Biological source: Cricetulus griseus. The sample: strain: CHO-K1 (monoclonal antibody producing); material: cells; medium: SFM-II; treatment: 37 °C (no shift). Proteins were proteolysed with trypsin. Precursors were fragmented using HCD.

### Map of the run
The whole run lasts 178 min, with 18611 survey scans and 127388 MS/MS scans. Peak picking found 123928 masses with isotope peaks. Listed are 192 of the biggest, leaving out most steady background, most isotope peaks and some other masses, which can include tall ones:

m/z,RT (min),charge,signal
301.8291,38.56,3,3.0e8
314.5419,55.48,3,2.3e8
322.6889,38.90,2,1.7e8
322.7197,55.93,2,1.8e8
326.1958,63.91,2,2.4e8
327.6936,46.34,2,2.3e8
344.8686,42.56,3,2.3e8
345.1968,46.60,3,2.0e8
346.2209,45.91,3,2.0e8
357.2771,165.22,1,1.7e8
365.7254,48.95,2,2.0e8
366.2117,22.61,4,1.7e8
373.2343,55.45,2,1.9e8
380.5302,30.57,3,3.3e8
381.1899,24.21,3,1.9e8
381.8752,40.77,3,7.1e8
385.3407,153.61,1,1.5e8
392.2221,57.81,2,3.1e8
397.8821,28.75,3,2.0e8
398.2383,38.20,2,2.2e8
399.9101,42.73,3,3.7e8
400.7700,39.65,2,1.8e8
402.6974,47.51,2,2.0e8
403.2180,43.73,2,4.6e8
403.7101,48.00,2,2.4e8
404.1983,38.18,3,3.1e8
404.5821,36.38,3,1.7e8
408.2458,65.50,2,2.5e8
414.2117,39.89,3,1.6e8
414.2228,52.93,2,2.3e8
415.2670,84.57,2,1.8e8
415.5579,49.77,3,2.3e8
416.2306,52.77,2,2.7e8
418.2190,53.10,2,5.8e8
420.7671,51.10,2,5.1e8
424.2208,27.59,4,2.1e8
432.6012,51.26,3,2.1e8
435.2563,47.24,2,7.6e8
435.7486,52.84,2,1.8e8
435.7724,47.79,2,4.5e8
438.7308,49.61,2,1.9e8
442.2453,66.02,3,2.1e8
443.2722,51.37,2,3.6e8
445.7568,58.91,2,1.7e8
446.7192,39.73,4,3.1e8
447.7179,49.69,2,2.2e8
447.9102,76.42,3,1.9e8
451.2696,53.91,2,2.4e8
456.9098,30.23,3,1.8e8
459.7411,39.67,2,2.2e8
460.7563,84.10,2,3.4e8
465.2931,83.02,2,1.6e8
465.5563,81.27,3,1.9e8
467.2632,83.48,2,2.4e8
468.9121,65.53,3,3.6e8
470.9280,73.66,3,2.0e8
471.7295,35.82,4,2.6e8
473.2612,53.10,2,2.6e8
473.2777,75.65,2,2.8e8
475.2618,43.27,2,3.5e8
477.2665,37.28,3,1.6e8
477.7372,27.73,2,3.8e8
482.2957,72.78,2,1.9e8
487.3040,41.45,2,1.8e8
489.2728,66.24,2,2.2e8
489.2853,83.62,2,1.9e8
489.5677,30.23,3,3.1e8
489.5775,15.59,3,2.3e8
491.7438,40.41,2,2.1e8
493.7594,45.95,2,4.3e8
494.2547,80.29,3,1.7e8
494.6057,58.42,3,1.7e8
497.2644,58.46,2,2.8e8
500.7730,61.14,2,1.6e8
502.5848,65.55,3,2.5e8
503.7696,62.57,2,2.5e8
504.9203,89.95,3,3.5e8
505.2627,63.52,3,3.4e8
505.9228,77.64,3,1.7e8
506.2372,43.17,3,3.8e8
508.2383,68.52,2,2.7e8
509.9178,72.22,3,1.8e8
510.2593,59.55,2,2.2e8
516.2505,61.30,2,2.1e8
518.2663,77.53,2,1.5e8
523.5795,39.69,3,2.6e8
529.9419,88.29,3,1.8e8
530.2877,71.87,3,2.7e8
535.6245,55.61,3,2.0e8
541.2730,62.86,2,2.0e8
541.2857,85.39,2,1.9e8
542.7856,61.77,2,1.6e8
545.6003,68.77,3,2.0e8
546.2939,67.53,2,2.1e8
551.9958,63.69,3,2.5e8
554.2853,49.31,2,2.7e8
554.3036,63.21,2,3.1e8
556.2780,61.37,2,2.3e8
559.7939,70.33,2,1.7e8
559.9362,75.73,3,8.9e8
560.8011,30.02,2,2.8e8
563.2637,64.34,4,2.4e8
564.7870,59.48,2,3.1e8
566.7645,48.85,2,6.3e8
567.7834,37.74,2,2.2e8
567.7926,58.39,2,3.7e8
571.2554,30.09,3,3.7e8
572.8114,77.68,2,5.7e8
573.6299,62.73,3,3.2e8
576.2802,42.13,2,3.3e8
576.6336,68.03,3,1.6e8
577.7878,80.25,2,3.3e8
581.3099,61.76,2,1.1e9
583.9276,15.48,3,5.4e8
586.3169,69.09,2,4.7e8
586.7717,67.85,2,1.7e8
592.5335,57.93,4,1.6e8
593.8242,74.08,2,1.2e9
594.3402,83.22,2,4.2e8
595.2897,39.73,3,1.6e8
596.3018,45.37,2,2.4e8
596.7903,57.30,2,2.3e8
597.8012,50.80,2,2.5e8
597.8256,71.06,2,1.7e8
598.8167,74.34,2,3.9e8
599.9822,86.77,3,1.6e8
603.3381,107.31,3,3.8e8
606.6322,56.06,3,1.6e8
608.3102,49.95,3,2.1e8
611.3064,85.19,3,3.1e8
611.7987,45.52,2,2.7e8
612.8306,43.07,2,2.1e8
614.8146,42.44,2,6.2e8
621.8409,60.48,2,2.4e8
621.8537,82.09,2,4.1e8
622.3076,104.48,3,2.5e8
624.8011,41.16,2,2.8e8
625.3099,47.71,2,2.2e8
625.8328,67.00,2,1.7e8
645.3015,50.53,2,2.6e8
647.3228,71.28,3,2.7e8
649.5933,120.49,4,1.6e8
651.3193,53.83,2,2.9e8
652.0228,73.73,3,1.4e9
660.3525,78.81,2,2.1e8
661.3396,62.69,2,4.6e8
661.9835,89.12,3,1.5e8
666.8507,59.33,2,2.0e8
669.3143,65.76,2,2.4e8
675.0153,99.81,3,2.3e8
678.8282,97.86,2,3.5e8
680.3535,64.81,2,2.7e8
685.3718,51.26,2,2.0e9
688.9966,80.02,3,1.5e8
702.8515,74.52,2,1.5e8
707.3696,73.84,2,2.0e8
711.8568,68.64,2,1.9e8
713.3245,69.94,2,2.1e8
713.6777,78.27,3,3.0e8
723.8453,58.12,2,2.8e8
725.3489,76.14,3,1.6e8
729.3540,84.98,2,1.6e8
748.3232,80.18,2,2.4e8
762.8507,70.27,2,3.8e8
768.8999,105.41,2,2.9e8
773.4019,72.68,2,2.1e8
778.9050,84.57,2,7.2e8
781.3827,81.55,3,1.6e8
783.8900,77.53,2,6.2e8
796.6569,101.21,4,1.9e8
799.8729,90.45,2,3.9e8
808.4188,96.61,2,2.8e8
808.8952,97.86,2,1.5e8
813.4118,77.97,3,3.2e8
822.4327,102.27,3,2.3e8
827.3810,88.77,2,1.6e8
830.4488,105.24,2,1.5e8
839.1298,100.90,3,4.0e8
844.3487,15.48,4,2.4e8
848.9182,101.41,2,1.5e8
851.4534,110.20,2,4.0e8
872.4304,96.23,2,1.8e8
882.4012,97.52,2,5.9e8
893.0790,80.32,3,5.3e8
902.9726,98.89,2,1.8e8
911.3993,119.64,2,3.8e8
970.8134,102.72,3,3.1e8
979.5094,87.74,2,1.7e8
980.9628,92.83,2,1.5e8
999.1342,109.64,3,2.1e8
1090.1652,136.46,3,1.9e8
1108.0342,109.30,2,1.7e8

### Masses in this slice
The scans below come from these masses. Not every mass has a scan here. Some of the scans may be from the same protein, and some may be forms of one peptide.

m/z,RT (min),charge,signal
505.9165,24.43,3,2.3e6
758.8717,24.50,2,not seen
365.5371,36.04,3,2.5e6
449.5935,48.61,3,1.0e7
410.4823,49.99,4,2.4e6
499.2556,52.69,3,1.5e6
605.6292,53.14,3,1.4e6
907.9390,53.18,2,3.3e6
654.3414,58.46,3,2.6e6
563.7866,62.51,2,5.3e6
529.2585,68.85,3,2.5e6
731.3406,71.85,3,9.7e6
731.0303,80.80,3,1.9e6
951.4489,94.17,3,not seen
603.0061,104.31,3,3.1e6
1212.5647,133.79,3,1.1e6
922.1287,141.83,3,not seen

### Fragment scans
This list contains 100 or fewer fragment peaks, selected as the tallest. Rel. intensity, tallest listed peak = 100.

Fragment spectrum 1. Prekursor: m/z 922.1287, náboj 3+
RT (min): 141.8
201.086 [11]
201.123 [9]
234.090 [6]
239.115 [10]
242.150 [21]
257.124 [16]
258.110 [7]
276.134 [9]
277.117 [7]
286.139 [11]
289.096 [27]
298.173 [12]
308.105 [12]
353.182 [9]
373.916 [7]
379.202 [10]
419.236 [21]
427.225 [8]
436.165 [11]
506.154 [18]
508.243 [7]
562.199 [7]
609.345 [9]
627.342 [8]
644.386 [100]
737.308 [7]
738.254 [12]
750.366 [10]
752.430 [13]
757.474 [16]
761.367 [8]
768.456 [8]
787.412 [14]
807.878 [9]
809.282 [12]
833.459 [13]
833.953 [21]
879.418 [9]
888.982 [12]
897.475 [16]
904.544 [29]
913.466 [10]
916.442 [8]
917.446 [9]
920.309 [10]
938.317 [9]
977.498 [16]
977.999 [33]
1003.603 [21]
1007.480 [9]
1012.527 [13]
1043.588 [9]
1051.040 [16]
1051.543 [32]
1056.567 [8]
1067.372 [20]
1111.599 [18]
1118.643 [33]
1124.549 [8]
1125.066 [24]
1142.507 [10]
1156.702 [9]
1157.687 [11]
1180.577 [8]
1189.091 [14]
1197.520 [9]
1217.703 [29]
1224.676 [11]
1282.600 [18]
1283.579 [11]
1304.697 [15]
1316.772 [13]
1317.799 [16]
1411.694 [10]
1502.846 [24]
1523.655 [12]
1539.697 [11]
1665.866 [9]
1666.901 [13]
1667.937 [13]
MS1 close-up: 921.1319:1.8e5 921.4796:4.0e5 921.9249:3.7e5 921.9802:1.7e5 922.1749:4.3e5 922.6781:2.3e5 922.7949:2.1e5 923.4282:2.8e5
Peptide: GLKDAGLLDEVIQEFQQELEETMK as its M+1 isotope
How sure: 90%
Next best: none in contention
Marked peaks: 379.202 -> y3 +TMK; 508.243 -> y4 +E; 750.366 -> y6 +LE; 879.418 -> y7 +E; 1007.480 -> y8 +Q; 1282.600 -> y10 +FQ; 1539.697 -> y12 +QE; 768.456 -> b8; 1012.527 -> b10 +DE; 1111.599 -> b11 +V; 1224.676 -> b12 +I

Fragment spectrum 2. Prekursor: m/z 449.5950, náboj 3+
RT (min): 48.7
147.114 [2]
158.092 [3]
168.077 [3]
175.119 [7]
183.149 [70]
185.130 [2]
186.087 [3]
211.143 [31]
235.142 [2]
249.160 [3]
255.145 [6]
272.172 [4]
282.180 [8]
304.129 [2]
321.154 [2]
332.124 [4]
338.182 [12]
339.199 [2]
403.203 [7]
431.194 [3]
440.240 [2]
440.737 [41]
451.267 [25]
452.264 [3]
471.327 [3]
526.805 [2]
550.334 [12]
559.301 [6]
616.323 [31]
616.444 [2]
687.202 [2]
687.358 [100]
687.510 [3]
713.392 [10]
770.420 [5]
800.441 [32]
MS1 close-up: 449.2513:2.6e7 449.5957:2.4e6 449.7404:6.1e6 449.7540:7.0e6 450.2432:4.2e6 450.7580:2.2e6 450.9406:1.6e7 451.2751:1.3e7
Peptide: not identified

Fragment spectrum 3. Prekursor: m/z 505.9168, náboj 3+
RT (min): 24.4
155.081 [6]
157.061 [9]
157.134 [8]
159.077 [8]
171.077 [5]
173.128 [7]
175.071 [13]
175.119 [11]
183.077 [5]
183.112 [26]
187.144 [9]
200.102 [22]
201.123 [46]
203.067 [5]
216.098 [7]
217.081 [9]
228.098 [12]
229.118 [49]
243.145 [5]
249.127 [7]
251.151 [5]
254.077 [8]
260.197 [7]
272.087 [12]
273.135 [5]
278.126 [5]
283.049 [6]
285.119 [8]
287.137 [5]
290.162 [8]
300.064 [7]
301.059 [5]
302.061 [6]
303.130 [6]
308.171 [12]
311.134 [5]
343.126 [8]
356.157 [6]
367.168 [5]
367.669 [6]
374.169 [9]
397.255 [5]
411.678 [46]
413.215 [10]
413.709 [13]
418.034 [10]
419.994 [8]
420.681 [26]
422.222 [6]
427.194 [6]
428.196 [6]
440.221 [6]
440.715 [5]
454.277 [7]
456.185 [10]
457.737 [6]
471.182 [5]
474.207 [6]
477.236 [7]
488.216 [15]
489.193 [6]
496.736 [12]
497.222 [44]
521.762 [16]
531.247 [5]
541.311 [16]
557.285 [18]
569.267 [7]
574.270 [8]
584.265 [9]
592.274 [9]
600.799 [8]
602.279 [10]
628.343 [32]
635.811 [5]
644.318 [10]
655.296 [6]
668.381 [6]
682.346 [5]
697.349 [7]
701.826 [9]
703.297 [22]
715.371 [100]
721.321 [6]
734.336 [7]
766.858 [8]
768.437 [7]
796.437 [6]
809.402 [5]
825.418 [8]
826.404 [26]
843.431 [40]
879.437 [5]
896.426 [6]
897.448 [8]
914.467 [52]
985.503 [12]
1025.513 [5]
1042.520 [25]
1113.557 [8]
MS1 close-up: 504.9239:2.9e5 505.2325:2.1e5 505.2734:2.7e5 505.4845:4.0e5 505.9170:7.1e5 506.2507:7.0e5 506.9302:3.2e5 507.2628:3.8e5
Peptide: LDSSAGAAQSSSGHIK
How sure: 99%
Next best: none in contention
Marked peaks: 260.197 -> y2 +IK; 397.255 -> y3 +H; 454.277 -> y4 +G; 541.311 -> y5 +S; 628.343 -> y6 +S; 715.371 -> y7 +S; 843.431 -> y8 +Q; 422.222 -> y8++; 914.467 -> y9 +A; 457.737 -> y9++; 985.503 -> y10 +A; 1042.520 -> y11 +G; 521.762 -> y11++; 1113.557 -> y12 +A; 557.285 -> y12++; 600.799 -> y13++ +S; 644.318 -> y14++ +S; 701.826 -> y15++ +D; 229.118 -> b2 +LD; 531.247 -> b6; 602.279 -> b7 +A; 825.418 -> y8-H2O; 826.404 -> y8-NH3; 413.215 -> y8-H2O++; 413.709 -> y8-NH3++; 897.448 -> y9-NH3; 1025.513 -> y11-NH3; 635.811 -> y14-NH3++; 584.265 -> b7-H2O; 655.296 -> b8-H2O; 201.123 -> a2; 157.061 -> internal-SS-H2O; 159.077 -> internal-SA; 175.071 -> internal-SS; 200.102 -> internal-AQ; 203.067 -> internal-DS; 216.098 -> internal-QS; 251.151 -> internal-HI; 285.119 -> internal-QSS-H2O; 287.137 -> internal-AQS; 303.130 -> internal-QSS; 308.171 -> internal-GHI; 374.169 -> internal-AQSS

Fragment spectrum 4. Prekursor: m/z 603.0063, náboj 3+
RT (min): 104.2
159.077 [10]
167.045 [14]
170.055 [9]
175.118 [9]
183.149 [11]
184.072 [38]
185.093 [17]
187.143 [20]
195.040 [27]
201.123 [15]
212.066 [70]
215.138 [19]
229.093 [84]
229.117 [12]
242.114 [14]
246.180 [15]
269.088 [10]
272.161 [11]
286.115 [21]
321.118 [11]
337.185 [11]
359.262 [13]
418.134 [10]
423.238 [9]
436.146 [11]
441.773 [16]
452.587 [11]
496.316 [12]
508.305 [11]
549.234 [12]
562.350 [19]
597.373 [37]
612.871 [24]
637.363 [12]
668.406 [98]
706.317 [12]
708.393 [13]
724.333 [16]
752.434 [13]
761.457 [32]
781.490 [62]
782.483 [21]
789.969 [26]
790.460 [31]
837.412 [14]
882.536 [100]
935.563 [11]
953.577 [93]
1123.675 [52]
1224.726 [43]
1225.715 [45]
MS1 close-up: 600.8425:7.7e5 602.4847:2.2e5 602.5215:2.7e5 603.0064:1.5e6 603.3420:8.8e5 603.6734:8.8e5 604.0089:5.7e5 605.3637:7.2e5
Peptide: NNGPSLTGLATIATHLVK
How sure: 60%
Next best: NNGPSITGLATIATHLVK, probability 35%
The sequence fits with Ile and with Leu.
Marked peaks, assuming the first: 246.180 -> y2 +VK; 359.262 -> y3 +L; 496.316 -> y4 +H; 597.373 -> y5 +T; 668.406 -> y6 +A; 781.490 -> y7 +I; 882.536 -> y8 +T; 441.773 -> y8++; 953.577 -> y9 +A; 1123.675 -> y11 +GL; 562.350 -> y11++; 1224.726 -> y12 +T; 612.871 -> y12++; 761.457 -> y15++ +PSL; 789.969 -> y16++ +G; 229.093 -> b2 +NN; 286.115 -> b3 +G; 935.563 -> y9-H2O; 752.434 -> y15-H2O++; 212.066 -> b2-NH3; 269.088 -> b3-NH3; 724.333 -> b8-NH3; 837.412 -> b9-NH3; 159.077 -> internal-TG; 185.093 -> internal-PS; 187.143 -> internal-LT-CO; 201.123 -> internal-SL; 215.138 -> internal-LT; 242.114 -> internal-GPS; 272.161 -> internal-LTG

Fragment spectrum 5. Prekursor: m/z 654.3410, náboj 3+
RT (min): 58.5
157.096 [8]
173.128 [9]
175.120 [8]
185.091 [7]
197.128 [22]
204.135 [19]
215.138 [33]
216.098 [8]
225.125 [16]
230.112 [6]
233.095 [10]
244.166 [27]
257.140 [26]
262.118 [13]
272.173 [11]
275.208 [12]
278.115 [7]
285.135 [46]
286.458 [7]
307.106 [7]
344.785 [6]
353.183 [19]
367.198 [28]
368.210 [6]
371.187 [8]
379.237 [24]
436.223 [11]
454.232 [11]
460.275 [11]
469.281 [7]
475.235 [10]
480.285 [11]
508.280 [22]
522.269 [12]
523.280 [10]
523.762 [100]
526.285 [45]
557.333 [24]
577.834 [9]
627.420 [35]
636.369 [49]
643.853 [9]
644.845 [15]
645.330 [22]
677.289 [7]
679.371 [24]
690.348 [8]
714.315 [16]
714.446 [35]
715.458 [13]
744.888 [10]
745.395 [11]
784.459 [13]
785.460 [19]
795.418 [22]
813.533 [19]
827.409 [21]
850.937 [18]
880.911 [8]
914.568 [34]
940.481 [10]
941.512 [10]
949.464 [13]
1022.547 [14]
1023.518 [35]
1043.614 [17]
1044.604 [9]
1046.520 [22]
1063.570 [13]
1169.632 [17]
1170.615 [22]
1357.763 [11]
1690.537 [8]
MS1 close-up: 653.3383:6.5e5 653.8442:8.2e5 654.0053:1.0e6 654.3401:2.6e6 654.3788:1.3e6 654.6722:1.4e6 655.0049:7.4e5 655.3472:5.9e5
Peptide: ELQTMADQETVSPAAIKK as its M+1 isotope
How sure: 99%
Next best: none in contention
Marked peaks: 275.208 -> y2 +KK; 627.420 -> y6; 714.446 -> y7 +S; 813.533 -> y8 +V; 914.568 -> y9 +T; 1043.614 -> y10 +E; 643.853 -> y12++ +DQ; 679.371 -> y13++ +A; 744.888 -> y14++ +M; 795.418 -> y15++ +T; 371.187 -> b3 +ELQ; 577.834 -> y11-NH3++; 850.937 -> y16-NH3++; 225.125 -> b2-H2O; 353.183 -> b3-H2O; 454.232 -> b4-H2O; 215.138 -> a2; 745.395 -> y14++ iso1

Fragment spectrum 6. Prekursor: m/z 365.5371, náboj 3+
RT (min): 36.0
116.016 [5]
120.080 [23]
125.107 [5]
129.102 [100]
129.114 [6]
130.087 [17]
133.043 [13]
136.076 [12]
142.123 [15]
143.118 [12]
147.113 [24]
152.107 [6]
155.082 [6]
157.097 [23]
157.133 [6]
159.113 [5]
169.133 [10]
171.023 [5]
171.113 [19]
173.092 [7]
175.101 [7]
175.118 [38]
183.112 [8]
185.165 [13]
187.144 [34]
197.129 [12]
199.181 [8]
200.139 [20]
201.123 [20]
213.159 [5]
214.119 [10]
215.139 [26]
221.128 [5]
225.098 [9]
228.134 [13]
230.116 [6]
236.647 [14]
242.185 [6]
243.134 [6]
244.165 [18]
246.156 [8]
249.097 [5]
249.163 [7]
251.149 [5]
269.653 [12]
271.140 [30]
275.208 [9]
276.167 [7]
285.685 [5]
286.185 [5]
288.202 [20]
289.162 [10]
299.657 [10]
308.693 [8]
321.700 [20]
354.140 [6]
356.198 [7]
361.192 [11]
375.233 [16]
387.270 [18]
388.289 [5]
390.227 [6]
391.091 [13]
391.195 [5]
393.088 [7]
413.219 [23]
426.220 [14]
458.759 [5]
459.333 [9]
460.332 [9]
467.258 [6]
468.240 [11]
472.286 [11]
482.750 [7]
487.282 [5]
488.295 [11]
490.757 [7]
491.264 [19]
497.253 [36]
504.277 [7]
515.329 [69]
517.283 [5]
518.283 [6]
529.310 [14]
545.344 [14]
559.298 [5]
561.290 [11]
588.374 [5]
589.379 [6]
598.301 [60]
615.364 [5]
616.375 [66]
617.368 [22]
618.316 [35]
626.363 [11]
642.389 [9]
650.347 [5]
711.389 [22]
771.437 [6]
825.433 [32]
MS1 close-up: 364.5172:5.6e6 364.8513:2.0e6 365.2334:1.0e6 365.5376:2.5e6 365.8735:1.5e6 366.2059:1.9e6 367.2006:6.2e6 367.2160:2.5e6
Peptide: IGVNLTAHNR
How sure: 90%
Next best: none in contention
Marked peaks: 175.118 -> y1 +R; 289.162 -> y2 +N; 426.220 -> y3 +H; 497.253 -> y4 +A; 598.301 -> y5 +T; 299.657 -> y5++; 711.389 -> y6 +L; 356.198 -> y6++; 825.433 -> y7 +N; 413.219 -> y7++; 491.264 -> y9++ +GV; 171.113 -> b2 +IG; 482.750 -> y9-NH3++; 143.118 -> a2; 242.185 -> a3; 271.140 -> internal-GVN; 129.114 -> immonium R
Likely also present: VSHELGPSLR (3+), giving 288.202 -> y2; 375.233 -> y3; 472.286 -> y4; 529.310 -> y5; 642.389 -> y6; 771.437 -> y7

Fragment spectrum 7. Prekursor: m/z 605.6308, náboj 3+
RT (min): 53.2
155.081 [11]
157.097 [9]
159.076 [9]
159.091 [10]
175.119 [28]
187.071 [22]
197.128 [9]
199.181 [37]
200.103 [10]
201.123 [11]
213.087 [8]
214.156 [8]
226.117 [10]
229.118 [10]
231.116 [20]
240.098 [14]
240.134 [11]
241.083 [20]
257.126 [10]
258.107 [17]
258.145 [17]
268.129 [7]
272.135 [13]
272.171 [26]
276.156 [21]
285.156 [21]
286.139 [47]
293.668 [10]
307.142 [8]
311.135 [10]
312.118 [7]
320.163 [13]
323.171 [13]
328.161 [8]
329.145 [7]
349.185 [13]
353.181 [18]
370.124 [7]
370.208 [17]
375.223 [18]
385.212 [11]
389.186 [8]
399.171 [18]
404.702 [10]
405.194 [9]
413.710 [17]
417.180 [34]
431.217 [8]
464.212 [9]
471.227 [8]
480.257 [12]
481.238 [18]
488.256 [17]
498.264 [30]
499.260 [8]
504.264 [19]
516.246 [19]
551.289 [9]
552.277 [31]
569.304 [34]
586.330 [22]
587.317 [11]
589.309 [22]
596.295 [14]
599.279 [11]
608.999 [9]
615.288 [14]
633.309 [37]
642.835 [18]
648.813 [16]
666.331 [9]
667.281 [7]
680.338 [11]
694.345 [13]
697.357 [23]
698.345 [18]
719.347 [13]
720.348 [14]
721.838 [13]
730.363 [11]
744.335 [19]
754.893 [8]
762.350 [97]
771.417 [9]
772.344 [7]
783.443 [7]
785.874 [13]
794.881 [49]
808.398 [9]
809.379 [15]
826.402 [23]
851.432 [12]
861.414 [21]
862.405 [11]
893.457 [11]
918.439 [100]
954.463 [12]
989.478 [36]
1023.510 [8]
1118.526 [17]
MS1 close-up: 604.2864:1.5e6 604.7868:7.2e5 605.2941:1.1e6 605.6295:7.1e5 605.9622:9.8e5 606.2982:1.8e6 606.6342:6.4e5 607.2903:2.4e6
Peptide: QLQQAQEAGVEEEVEK
How sure: 98%
Next best: none in contention
Marked peaks: 276.156 -> y2 +EK; 375.223 -> y3 +V; 504.264 -> y4 +E; 633.309 -> y5 +E; 762.350 -> y6 +E; 861.414 -> y7 +V; 431.217 -> y7++; 918.439 -> y8 +G; 989.478 -> y9 +A; 1118.526 -> y10 +E; 370.208 -> b3 +QLQ; 498.264 -> b4 +Q; 569.304 -> b5 +A; 697.357 -> b6 +Q; 826.402 -> b7 +E; 954.463 -> b9 +AG; 258.145 -> y2-H2O; 615.288 -> y5-H2O; 744.335 -> y6-H2O; 353.181 -> b3-NH3; 480.257 -> b4-H2O; 481.238 -> b4-NH3; 551.289 -> b5-H2O; 552.277 -> b5-NH3; 680.338 -> b6-NH3; 808.398 -> b7-H2O; 809.379 -> b7-NH3; 214.156 -> a2; 157.097 -> internal-GV; 200.103 -> internal-QA; 201.123 -> internal-VE-CO; 229.118 -> internal-VE; 240.098 -> internal-QE-H2O; 257.126 -> internal-QQ; 258.107 -> internal-QE; 268.129 -> internal-GVE-H2O; 286.139 -> internal-GVE; 311.135 -> internal-AQE-H2O; 328.161 -> internal-QQA; 329.145 -> internal-AQE

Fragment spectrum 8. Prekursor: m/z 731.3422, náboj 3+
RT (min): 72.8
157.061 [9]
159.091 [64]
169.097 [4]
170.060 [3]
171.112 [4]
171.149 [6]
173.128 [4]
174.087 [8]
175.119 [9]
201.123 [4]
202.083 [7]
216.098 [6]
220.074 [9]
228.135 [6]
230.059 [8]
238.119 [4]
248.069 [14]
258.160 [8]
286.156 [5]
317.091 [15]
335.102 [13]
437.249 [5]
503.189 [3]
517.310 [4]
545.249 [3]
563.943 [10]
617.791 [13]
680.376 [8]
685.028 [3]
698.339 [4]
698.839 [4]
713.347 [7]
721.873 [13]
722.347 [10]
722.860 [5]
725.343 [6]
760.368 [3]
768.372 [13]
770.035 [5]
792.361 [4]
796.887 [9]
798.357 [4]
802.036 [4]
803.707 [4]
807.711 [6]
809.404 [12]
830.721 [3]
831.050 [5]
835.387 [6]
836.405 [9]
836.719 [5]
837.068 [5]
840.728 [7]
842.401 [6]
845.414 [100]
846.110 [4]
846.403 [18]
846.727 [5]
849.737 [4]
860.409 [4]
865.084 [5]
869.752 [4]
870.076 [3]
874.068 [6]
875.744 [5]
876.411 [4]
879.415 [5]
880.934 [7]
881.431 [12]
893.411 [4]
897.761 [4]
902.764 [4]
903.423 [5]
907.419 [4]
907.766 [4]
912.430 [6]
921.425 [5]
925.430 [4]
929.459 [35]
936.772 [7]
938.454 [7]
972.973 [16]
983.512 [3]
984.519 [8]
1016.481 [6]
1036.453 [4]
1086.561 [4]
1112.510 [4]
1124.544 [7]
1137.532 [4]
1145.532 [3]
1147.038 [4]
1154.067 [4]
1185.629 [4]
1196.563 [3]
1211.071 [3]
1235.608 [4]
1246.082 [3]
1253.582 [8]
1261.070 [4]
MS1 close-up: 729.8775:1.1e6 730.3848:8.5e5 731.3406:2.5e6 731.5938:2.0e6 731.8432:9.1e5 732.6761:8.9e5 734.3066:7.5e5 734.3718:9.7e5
Peptide: C(+57.02)SSPAPGPGKEWEEYTQIR
How sure: 99%
Next best: none in contention
Marked peaks: 175.119 -> y1 +R; 517.310 -> y4 +TQI; 680.376 -> y5 +Y; 809.404 -> y6 +E; 938.454 -> y7 +E; 1124.544 -> y8 +W; 1253.582 -> y9 +E; 768.372 -> y12++ +PGK; 796.887 -> y13++ +G; 845.414 -> y14++ +P; 880.934 -> y15++ +A; 929.459 -> y16++ +P; 972.973 -> y17++ +S; 1016.481 -> y18++ +S; 248.069 -> b2 +C(+57.02)S; 335.102 -> b3 +S; 503.189 -> b5 +PA; 836.405 -> y14-H2O++; 230.059 -> b2-H2O; 317.091 -> b3-H2O; 921.425 -> b10-H2O; 220.074 -> a2; 725.343 -> precursor-H2O+++; 169.097 -> internal-PA; 437.249 -> internal-PGPGK; 159.091 -> immonium W; 881.431 -> y15++ iso1

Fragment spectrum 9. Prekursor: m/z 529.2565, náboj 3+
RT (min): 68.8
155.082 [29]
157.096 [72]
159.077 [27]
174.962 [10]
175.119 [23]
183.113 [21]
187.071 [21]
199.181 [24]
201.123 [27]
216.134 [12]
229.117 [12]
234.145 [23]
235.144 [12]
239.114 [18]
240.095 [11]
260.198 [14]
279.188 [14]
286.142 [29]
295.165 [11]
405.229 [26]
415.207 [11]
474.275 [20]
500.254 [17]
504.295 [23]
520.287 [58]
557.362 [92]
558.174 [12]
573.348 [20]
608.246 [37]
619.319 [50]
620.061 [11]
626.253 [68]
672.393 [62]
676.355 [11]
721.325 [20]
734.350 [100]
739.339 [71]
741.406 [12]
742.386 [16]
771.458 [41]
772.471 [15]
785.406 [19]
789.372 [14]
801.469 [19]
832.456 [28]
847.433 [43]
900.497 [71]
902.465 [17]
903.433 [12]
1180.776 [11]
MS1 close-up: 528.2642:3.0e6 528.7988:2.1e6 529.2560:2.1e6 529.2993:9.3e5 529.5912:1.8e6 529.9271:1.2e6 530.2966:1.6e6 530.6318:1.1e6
Peptide: HTQDSGIIDDVMVR
How sure: 99%
Next best: none in contention
Marked peaks: 175.119 -> y1 +R; 405.229 -> y3 +MV; 504.295 -> y4 +V; 619.319 -> y5 +D; 734.350 -> y6 +D; 847.433 -> y7 +I; 239.114 -> b2 +HT; 626.253 -> b6; 739.339 -> b7 +I; 608.246 -> b6-H2O; 721.325 -> b7-H2O
Likely also present: GVEVDPSLIK (2+), giving 157.096 -> b2; 260.198 -> y2; 286.142 -> b3; 557.362 -> y5; 672.393 -> y6; 771.458 -> y7

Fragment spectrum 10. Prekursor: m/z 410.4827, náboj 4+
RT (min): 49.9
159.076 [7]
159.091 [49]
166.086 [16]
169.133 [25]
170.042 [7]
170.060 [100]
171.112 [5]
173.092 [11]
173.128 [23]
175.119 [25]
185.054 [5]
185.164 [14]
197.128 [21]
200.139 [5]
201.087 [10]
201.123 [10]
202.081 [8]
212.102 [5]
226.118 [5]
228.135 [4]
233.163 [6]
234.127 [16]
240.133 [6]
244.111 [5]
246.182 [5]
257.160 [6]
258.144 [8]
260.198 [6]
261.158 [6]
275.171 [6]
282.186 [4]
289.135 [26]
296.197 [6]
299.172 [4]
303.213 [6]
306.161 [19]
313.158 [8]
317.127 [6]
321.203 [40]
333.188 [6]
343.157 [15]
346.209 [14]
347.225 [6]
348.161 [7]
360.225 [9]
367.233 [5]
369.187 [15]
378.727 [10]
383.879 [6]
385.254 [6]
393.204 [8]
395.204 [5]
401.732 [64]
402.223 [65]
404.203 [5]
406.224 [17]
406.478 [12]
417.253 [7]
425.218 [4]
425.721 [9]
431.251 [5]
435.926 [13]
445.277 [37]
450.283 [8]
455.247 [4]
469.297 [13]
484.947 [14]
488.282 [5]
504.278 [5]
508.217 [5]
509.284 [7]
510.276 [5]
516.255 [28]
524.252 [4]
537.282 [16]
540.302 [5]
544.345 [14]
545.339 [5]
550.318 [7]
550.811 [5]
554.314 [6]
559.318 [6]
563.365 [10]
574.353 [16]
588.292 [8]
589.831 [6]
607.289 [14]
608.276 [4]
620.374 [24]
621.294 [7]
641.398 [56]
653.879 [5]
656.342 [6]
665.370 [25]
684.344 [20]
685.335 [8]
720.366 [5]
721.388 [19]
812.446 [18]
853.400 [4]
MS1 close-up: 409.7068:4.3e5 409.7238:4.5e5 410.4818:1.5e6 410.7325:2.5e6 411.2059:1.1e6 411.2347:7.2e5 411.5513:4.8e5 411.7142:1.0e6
Peptide: WFPRDPAKPVVAQK
How sure: 99%
Next best: none in contention
Marked peaks: 275.171 -> y2 +QK; 346.209 -> y3 +A; 445.277 -> y4 +V; 544.345 -> y5 +V; 641.398 -> y6 +P; 321.203 -> y6++; 385.254 -> y7++ +K; 469.297 -> y9++ +PA; 435.926 -> y12+++ +PRD; 484.947 -> y13+++ +F; 257.160 -> y2-H2O; 258.144 -> y2-NH3; 343.157 -> b5-NH3++; 853.400 -> b7-NH3; 306.161 -> a2; 406.224 -> precursor-NH3++++; 296.197 -> internal-PVV; 299.172 -> internal-VAQ; 367.233 -> internal-PVVA; 369.187 -> internal-PRD; 516.255 -> internal-FPRD; 665.370 -> internal-PRDPAK; 159.091 -> immonium W; 406.478 -> precursor-NH3++++ iso1

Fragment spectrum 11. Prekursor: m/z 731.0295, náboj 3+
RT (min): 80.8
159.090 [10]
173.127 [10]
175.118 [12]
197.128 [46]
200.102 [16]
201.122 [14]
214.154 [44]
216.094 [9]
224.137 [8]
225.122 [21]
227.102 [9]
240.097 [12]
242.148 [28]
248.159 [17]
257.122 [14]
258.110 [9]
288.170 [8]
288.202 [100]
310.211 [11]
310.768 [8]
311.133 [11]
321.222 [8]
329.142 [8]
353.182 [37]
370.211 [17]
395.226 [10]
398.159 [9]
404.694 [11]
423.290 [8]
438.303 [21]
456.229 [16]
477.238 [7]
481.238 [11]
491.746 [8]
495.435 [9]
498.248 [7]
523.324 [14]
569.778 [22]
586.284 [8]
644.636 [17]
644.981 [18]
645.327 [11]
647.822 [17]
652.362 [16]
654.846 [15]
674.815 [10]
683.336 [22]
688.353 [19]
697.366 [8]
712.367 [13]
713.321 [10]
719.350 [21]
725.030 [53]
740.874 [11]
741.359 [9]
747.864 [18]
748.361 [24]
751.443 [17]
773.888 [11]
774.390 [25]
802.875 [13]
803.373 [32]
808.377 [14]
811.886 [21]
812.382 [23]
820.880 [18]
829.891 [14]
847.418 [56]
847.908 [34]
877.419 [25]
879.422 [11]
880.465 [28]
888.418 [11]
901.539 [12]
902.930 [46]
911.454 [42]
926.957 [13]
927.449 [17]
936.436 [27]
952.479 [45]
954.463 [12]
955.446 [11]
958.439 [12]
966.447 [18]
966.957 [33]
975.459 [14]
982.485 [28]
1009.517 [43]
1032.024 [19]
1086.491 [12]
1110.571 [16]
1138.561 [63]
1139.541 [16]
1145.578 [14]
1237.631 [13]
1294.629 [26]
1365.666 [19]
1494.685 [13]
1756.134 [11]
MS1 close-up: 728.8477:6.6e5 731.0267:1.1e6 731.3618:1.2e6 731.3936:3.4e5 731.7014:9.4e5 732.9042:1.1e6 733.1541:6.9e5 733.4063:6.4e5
Against scan 7, the neutral mass is about 376.20 Da heavier. The peaks in common include that scan's b3, b6 and b9. Moved by the same mass: that scan's y2 to 652.362 (y5 here), y4 to 880.465 (y7 here), y5 to 1009.517 (y8 here), y6 to 1138.561 (y9 here), y7 to 1237.631 (y10 here).
Peptide: QLQQAQEAGVEEEVEKFTK
How sure: 99%
Next best: none in contention
Marked peaks: 248.159 -> y2 +TK; 395.226 -> y3 +F; 523.324 -> y4 +K; 652.362 -> y5 +E; 751.443 -> y6 +V; 880.465 -> y7 +E; 1009.517 -> y8 +E; 1138.561 -> y9 +E; 569.778 -> y9++; 1237.631 -> y10 +V; 1294.629 -> y11 +G; 647.822 -> y11++; 1365.666 -> y12 +A; 683.336 -> y12++; 747.864 -> y13++ +E; 811.886 -> y14++ +Q; 847.418 -> y15++ +A; 911.454 -> y16++ +Q; 975.459 -> y17++ +Q; 1032.024 -> y18++ +L; 242.148 -> b2 +QL; 370.211 -> b3 +Q; 697.366 -> b6 +QAQ; 954.463 -> b9 +EAG; 802.875 -> y14-H2O++; 803.373 -> y14-NH3++; 902.930 -> y16-NH3++; 966.447 -> y17-H2O++; 966.957 -> y17-NH3++; 224.137 -> b2-H2O; 225.122 -> b2-NH3; 353.182 -> b3-NH3; 481.238 -> b4-NH3; 808.377 -> b7-H2O; 879.422 -> b8-H2O; 936.436 -> b9-H2O; 214.154 -> a2; 725.030 -> precursor-H2O+++; 200.102 -> internal-QA; 257.122 -> internal-QQ; 311.133 -> internal-AQE-H2O; 329.142 -> internal-AQE; 748.361 -> y13++ iso1; 812.382 -> y14++ iso1

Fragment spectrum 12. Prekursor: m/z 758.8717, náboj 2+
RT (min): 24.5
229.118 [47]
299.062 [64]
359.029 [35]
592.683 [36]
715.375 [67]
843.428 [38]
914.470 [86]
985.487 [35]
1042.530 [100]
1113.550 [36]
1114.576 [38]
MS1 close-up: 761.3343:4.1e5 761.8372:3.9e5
Peptide: LDSSAGAAQSSSGHIK as its M+1 isotope
How sure: 90%
Next best: none in contention
Marked peaks: 715.375 -> y7; 843.428 -> y8 +Q; 914.470 -> y9 +A; 985.487 -> y10 +A; 1042.530 -> y11 +G; 1113.550 -> y12 +A; 229.118 -> b2 +LD

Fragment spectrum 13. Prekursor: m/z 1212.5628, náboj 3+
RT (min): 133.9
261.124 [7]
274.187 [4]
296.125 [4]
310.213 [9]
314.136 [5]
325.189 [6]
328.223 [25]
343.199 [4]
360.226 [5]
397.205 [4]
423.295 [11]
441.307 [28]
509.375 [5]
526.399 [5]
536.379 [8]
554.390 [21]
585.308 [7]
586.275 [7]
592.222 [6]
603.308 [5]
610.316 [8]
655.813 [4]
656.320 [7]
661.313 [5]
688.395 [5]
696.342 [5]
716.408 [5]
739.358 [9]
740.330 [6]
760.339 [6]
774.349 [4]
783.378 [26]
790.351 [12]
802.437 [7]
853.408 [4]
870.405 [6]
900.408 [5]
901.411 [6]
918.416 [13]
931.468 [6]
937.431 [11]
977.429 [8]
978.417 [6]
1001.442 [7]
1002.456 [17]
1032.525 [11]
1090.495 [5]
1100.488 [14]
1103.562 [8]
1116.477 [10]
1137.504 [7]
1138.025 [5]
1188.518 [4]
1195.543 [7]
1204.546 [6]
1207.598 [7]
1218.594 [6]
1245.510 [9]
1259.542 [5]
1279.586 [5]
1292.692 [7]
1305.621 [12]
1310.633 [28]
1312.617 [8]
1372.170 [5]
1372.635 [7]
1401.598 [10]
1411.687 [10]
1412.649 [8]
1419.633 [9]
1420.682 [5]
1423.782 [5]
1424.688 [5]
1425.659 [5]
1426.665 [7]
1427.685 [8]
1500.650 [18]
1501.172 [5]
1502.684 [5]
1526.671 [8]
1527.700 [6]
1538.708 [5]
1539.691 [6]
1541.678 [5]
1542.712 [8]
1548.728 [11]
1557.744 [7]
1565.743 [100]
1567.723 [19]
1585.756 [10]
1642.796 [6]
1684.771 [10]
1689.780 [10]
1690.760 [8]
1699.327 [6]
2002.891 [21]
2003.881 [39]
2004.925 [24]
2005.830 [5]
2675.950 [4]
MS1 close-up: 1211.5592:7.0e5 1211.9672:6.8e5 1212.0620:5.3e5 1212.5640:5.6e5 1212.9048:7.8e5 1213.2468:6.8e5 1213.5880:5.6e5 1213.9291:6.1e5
Peptide: ASPNSFWQPYIQTLPSEYDTPLYFEEEEVR
How sure: 90%
Next best: none in contention
Marked peaks: 274.187 -> y2 +VR; 661.313 -> y5 +EEE; 937.431 -> y7 +FE; 1100.488 -> y8 +Y; 1310.633 -> y10 +PL; 655.813 -> y10++; 1411.687 -> y11 +T; 1526.671 -> y12 +D; 1689.780 -> y13 +Y; 2002.891 -> y16 +PSE; 1690.760 -> y27++; 790.351 -> b7; 918.416 -> b8 +Q; 1195.543 -> y9-H2O; 901.411 -> y14-NH3++; 900.408 -> b8-H2O; 1502.684 -> b13-H2O; 656.320 -> y10++ iso1; 2003.881 -> y16 iso1
Likely also present: TLLLLPGLENVEMMDESSVPYSDATENSQLNVK (3+), giving 328.223 -> b3; 360.226 -> y3; 441.307 -> b4; 554.390 -> b5; 688.395 -> y6; 802.437 -> y7; 1032.525 -> y9; 1103.562 -> y10; 1218.594 -> y11; 1305.621 -> y12; 1423.782 -> b13; 1565.743 -> y14

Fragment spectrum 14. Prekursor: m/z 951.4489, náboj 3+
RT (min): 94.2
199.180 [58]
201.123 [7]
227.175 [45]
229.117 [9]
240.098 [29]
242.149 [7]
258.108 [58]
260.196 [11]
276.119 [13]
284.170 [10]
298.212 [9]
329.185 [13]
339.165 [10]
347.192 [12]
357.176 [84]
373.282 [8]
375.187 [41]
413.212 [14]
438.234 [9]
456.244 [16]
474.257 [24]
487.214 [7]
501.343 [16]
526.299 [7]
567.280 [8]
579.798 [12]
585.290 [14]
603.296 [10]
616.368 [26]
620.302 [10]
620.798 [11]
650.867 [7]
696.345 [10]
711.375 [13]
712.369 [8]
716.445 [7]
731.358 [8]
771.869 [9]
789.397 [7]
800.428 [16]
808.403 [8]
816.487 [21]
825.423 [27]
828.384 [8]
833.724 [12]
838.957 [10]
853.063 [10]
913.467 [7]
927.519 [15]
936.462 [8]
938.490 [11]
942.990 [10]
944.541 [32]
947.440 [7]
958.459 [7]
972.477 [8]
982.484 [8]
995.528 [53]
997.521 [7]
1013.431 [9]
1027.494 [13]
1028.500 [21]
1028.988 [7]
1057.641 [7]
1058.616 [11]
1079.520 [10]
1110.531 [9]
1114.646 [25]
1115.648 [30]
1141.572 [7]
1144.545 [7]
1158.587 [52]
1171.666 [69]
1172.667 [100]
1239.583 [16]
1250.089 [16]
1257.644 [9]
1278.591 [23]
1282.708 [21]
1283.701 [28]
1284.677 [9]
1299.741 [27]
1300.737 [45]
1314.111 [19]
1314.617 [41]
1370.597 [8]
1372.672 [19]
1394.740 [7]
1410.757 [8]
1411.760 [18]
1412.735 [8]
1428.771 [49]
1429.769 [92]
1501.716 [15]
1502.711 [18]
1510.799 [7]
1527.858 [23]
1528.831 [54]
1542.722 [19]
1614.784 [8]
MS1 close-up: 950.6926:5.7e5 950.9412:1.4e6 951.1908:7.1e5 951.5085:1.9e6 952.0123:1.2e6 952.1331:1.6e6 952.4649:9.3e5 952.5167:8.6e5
Peptide: no reliable match
Part of the spectrum fits: STSVVEQGGIQTVDQLIK (2+), giving 260.196 -> y2; 276.119 -> b3; 373.282 -> y3; 375.187 -> b4; 474.257 -> b5; 501.343 -> y4; 603.296 -> b6; 616.368 -> y5; 731.358 -> b7; 816.487 -> y7; 944.541 -> y8; 1114.646 -> y10; 1171.666 -> y11; 1428.771 -> y13

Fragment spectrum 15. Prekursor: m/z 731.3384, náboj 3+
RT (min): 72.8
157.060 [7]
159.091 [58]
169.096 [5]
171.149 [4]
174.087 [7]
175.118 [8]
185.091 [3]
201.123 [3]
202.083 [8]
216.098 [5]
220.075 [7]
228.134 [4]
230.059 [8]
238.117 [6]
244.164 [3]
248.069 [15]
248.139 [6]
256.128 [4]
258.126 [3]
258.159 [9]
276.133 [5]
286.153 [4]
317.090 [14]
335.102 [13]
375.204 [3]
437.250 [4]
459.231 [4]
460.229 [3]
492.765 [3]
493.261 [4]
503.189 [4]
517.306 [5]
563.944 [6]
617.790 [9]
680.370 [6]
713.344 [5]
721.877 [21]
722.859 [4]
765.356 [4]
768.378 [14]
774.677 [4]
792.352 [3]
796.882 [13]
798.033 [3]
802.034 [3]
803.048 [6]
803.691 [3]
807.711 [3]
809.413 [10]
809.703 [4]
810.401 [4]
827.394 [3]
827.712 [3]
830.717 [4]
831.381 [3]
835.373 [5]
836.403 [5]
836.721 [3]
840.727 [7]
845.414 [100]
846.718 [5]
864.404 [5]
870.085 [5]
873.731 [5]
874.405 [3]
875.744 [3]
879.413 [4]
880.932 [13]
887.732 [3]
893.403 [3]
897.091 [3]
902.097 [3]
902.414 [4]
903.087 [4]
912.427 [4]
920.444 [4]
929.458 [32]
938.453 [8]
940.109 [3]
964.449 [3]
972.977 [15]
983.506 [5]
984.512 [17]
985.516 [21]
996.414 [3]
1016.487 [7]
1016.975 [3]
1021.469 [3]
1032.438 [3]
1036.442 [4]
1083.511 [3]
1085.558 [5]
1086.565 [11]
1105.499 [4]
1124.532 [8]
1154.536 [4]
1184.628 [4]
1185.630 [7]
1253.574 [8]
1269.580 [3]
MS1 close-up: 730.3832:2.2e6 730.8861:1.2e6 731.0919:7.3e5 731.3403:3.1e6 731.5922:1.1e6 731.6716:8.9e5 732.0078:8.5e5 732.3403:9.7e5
The same precursor as scan 8 and at about the same time. Recurring here: scan 8's y9, y12++, y13++, y14++, y15++, y16++, y17++ and y18++.
Peptide: C(+57.02)SSPAPGPGKEWEEYTQIR
How sure: 99%
Next best: none in contention
Marked peaks: 175.118 -> y1 +R; 517.306 -> y4 +TQI; 680.370 -> y5 +Y; 809.413 -> y6 +E; 938.453 -> y7 +E; 1124.532 -> y8 +W; 1253.574 -> y9 +E; 768.378 -> y12++ +PGK; 796.882 -> y13++ +G; 845.414 -> y14++ +P; 880.932 -> y15++ +A; 929.458 -> y16++ +P; 972.977 -> y17++ +S; 1016.487 -> y18++ +S; 248.069 -> b2 +C(+57.02)S; 335.102 -> b3 +S; 503.189 -> b5 +PA; 920.444 -> y7-H2O; 836.403 -> y14-H2O++; 964.449 -> y17-NH3++; 230.059 -> b2-H2O; 317.090 -> b3-H2O; 220.075 -> a2; 169.096 -> internal-PA; 185.091 -> internal-SP; 238.117 -> internal-SPA-H2O; 256.128 -> internal-SPA; 437.250 -> internal-PGPGK; 159.091 -> immonium W

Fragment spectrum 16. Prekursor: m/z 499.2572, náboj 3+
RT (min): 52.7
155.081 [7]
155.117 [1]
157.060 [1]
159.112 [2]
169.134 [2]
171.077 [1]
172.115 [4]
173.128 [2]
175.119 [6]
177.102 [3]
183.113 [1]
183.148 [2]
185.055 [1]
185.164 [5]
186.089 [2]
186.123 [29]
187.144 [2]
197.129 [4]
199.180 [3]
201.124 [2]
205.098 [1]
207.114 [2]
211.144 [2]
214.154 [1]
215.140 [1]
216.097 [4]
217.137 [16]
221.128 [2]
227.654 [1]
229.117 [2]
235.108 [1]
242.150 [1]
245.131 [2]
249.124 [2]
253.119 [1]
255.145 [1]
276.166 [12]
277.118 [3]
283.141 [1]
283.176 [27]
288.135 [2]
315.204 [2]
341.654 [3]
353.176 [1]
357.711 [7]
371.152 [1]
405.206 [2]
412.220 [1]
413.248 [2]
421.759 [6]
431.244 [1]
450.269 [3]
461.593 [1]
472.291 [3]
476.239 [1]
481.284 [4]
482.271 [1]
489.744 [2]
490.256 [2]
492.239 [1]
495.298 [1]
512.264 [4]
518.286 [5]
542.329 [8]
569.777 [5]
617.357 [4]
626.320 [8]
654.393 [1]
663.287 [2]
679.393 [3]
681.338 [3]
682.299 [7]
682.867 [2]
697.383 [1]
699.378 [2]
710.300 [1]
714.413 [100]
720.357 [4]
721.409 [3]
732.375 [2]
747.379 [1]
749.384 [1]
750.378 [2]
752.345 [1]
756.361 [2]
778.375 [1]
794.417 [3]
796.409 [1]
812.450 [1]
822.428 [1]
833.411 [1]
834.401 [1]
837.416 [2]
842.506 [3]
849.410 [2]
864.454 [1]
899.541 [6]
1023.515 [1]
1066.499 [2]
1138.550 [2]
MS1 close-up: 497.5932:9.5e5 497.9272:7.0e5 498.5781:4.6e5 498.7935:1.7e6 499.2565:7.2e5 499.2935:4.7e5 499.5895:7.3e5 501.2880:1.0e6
Peptide: MLLDSEQHPGQLK
How sure: 90%
Next best: none in contention
Marked peaks: 542.329 -> y5; 679.393 -> y6 +H; 1023.515 -> y9 +SEQ; 512.264 -> y9++; 1138.550 -> y10 +D; 569.777 -> y10++; 626.320 -> y11++ +L; 682.867 -> y12++ +L; 245.131 -> b2 +ML; 217.137 -> a2

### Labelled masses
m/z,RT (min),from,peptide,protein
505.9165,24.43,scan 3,LDSSAGAAQSSSGHIK,Pyrroline-5-carboxylate reductase (A0A061I186)
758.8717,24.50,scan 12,LDSSAGAAQSSSGHIK as its M+1 isotope,Pyrroline-5-carboxylate reductase (A0A061I186)
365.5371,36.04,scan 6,IGVNLTAHNR,Pyrroline-5-carboxylate reductase (A0A061I186)
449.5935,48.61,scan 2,unknown,-
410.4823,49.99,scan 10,WFPRDPAKPVVAQK,Cisd3
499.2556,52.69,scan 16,MLLDSEQHPGQLK,Pyrroline-5-carboxylate reductase (A0A061I186)
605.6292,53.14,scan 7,QLQQAQEAGVEEEVEK,Flap endonuclease 1 (G3IFK1)
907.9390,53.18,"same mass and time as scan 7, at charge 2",QLQQAQEAGVEEEVEK,Flap endonuclease 1 (G3IFK1)
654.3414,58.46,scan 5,ELQTMADQETVSPAAIKK as its M+1 isotope,Pyrroline-5-carboxylate reductase (A0A061I186)
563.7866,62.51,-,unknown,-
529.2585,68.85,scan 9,HTQDSGIIDDVMVR,Endod1
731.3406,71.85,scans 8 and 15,C(+57.02)SSPAPGPGKEWEEYTQIR,Setd3
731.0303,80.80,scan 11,QLQQAQEAGVEEEVEKFTK,Flap endonuclease 1 (G3IFK1)
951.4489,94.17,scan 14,unknown,-
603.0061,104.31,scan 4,NNGPSLTGLATIATHLVK (I or L uncertain),EEF1E1
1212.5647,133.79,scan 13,ASPNSFWQPYIQTLPSEYDTPLYFEEEEVR,Setd3
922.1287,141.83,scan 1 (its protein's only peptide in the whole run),GLKDAGLLDEVIQEFQQELEETMK as its M+1 isotope,Gmeb2 (rests on one peptide)

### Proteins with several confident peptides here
- Scans 3, 5, 6, 12 and 16: 4 peptides of Pyrroline-5-carboxylate reductase (H671_7g18352, A0A061I186). These scans cover residues 140-149, 308-320, 359-376 and 384-399 of its 411 residues.
- Scans 7 and 11: 2 peptides of Flap endonuclease 1 (I79_022524, G3IFK1). These scans cover residues 110-128 of its 412 residues.
- Scans 8, 13 and 15: 2 peptides of protein-histidine N-methyltransferase (Setd3, G3HIW3). These scans cover residues 36-54 and 166-195 of its 577 residues.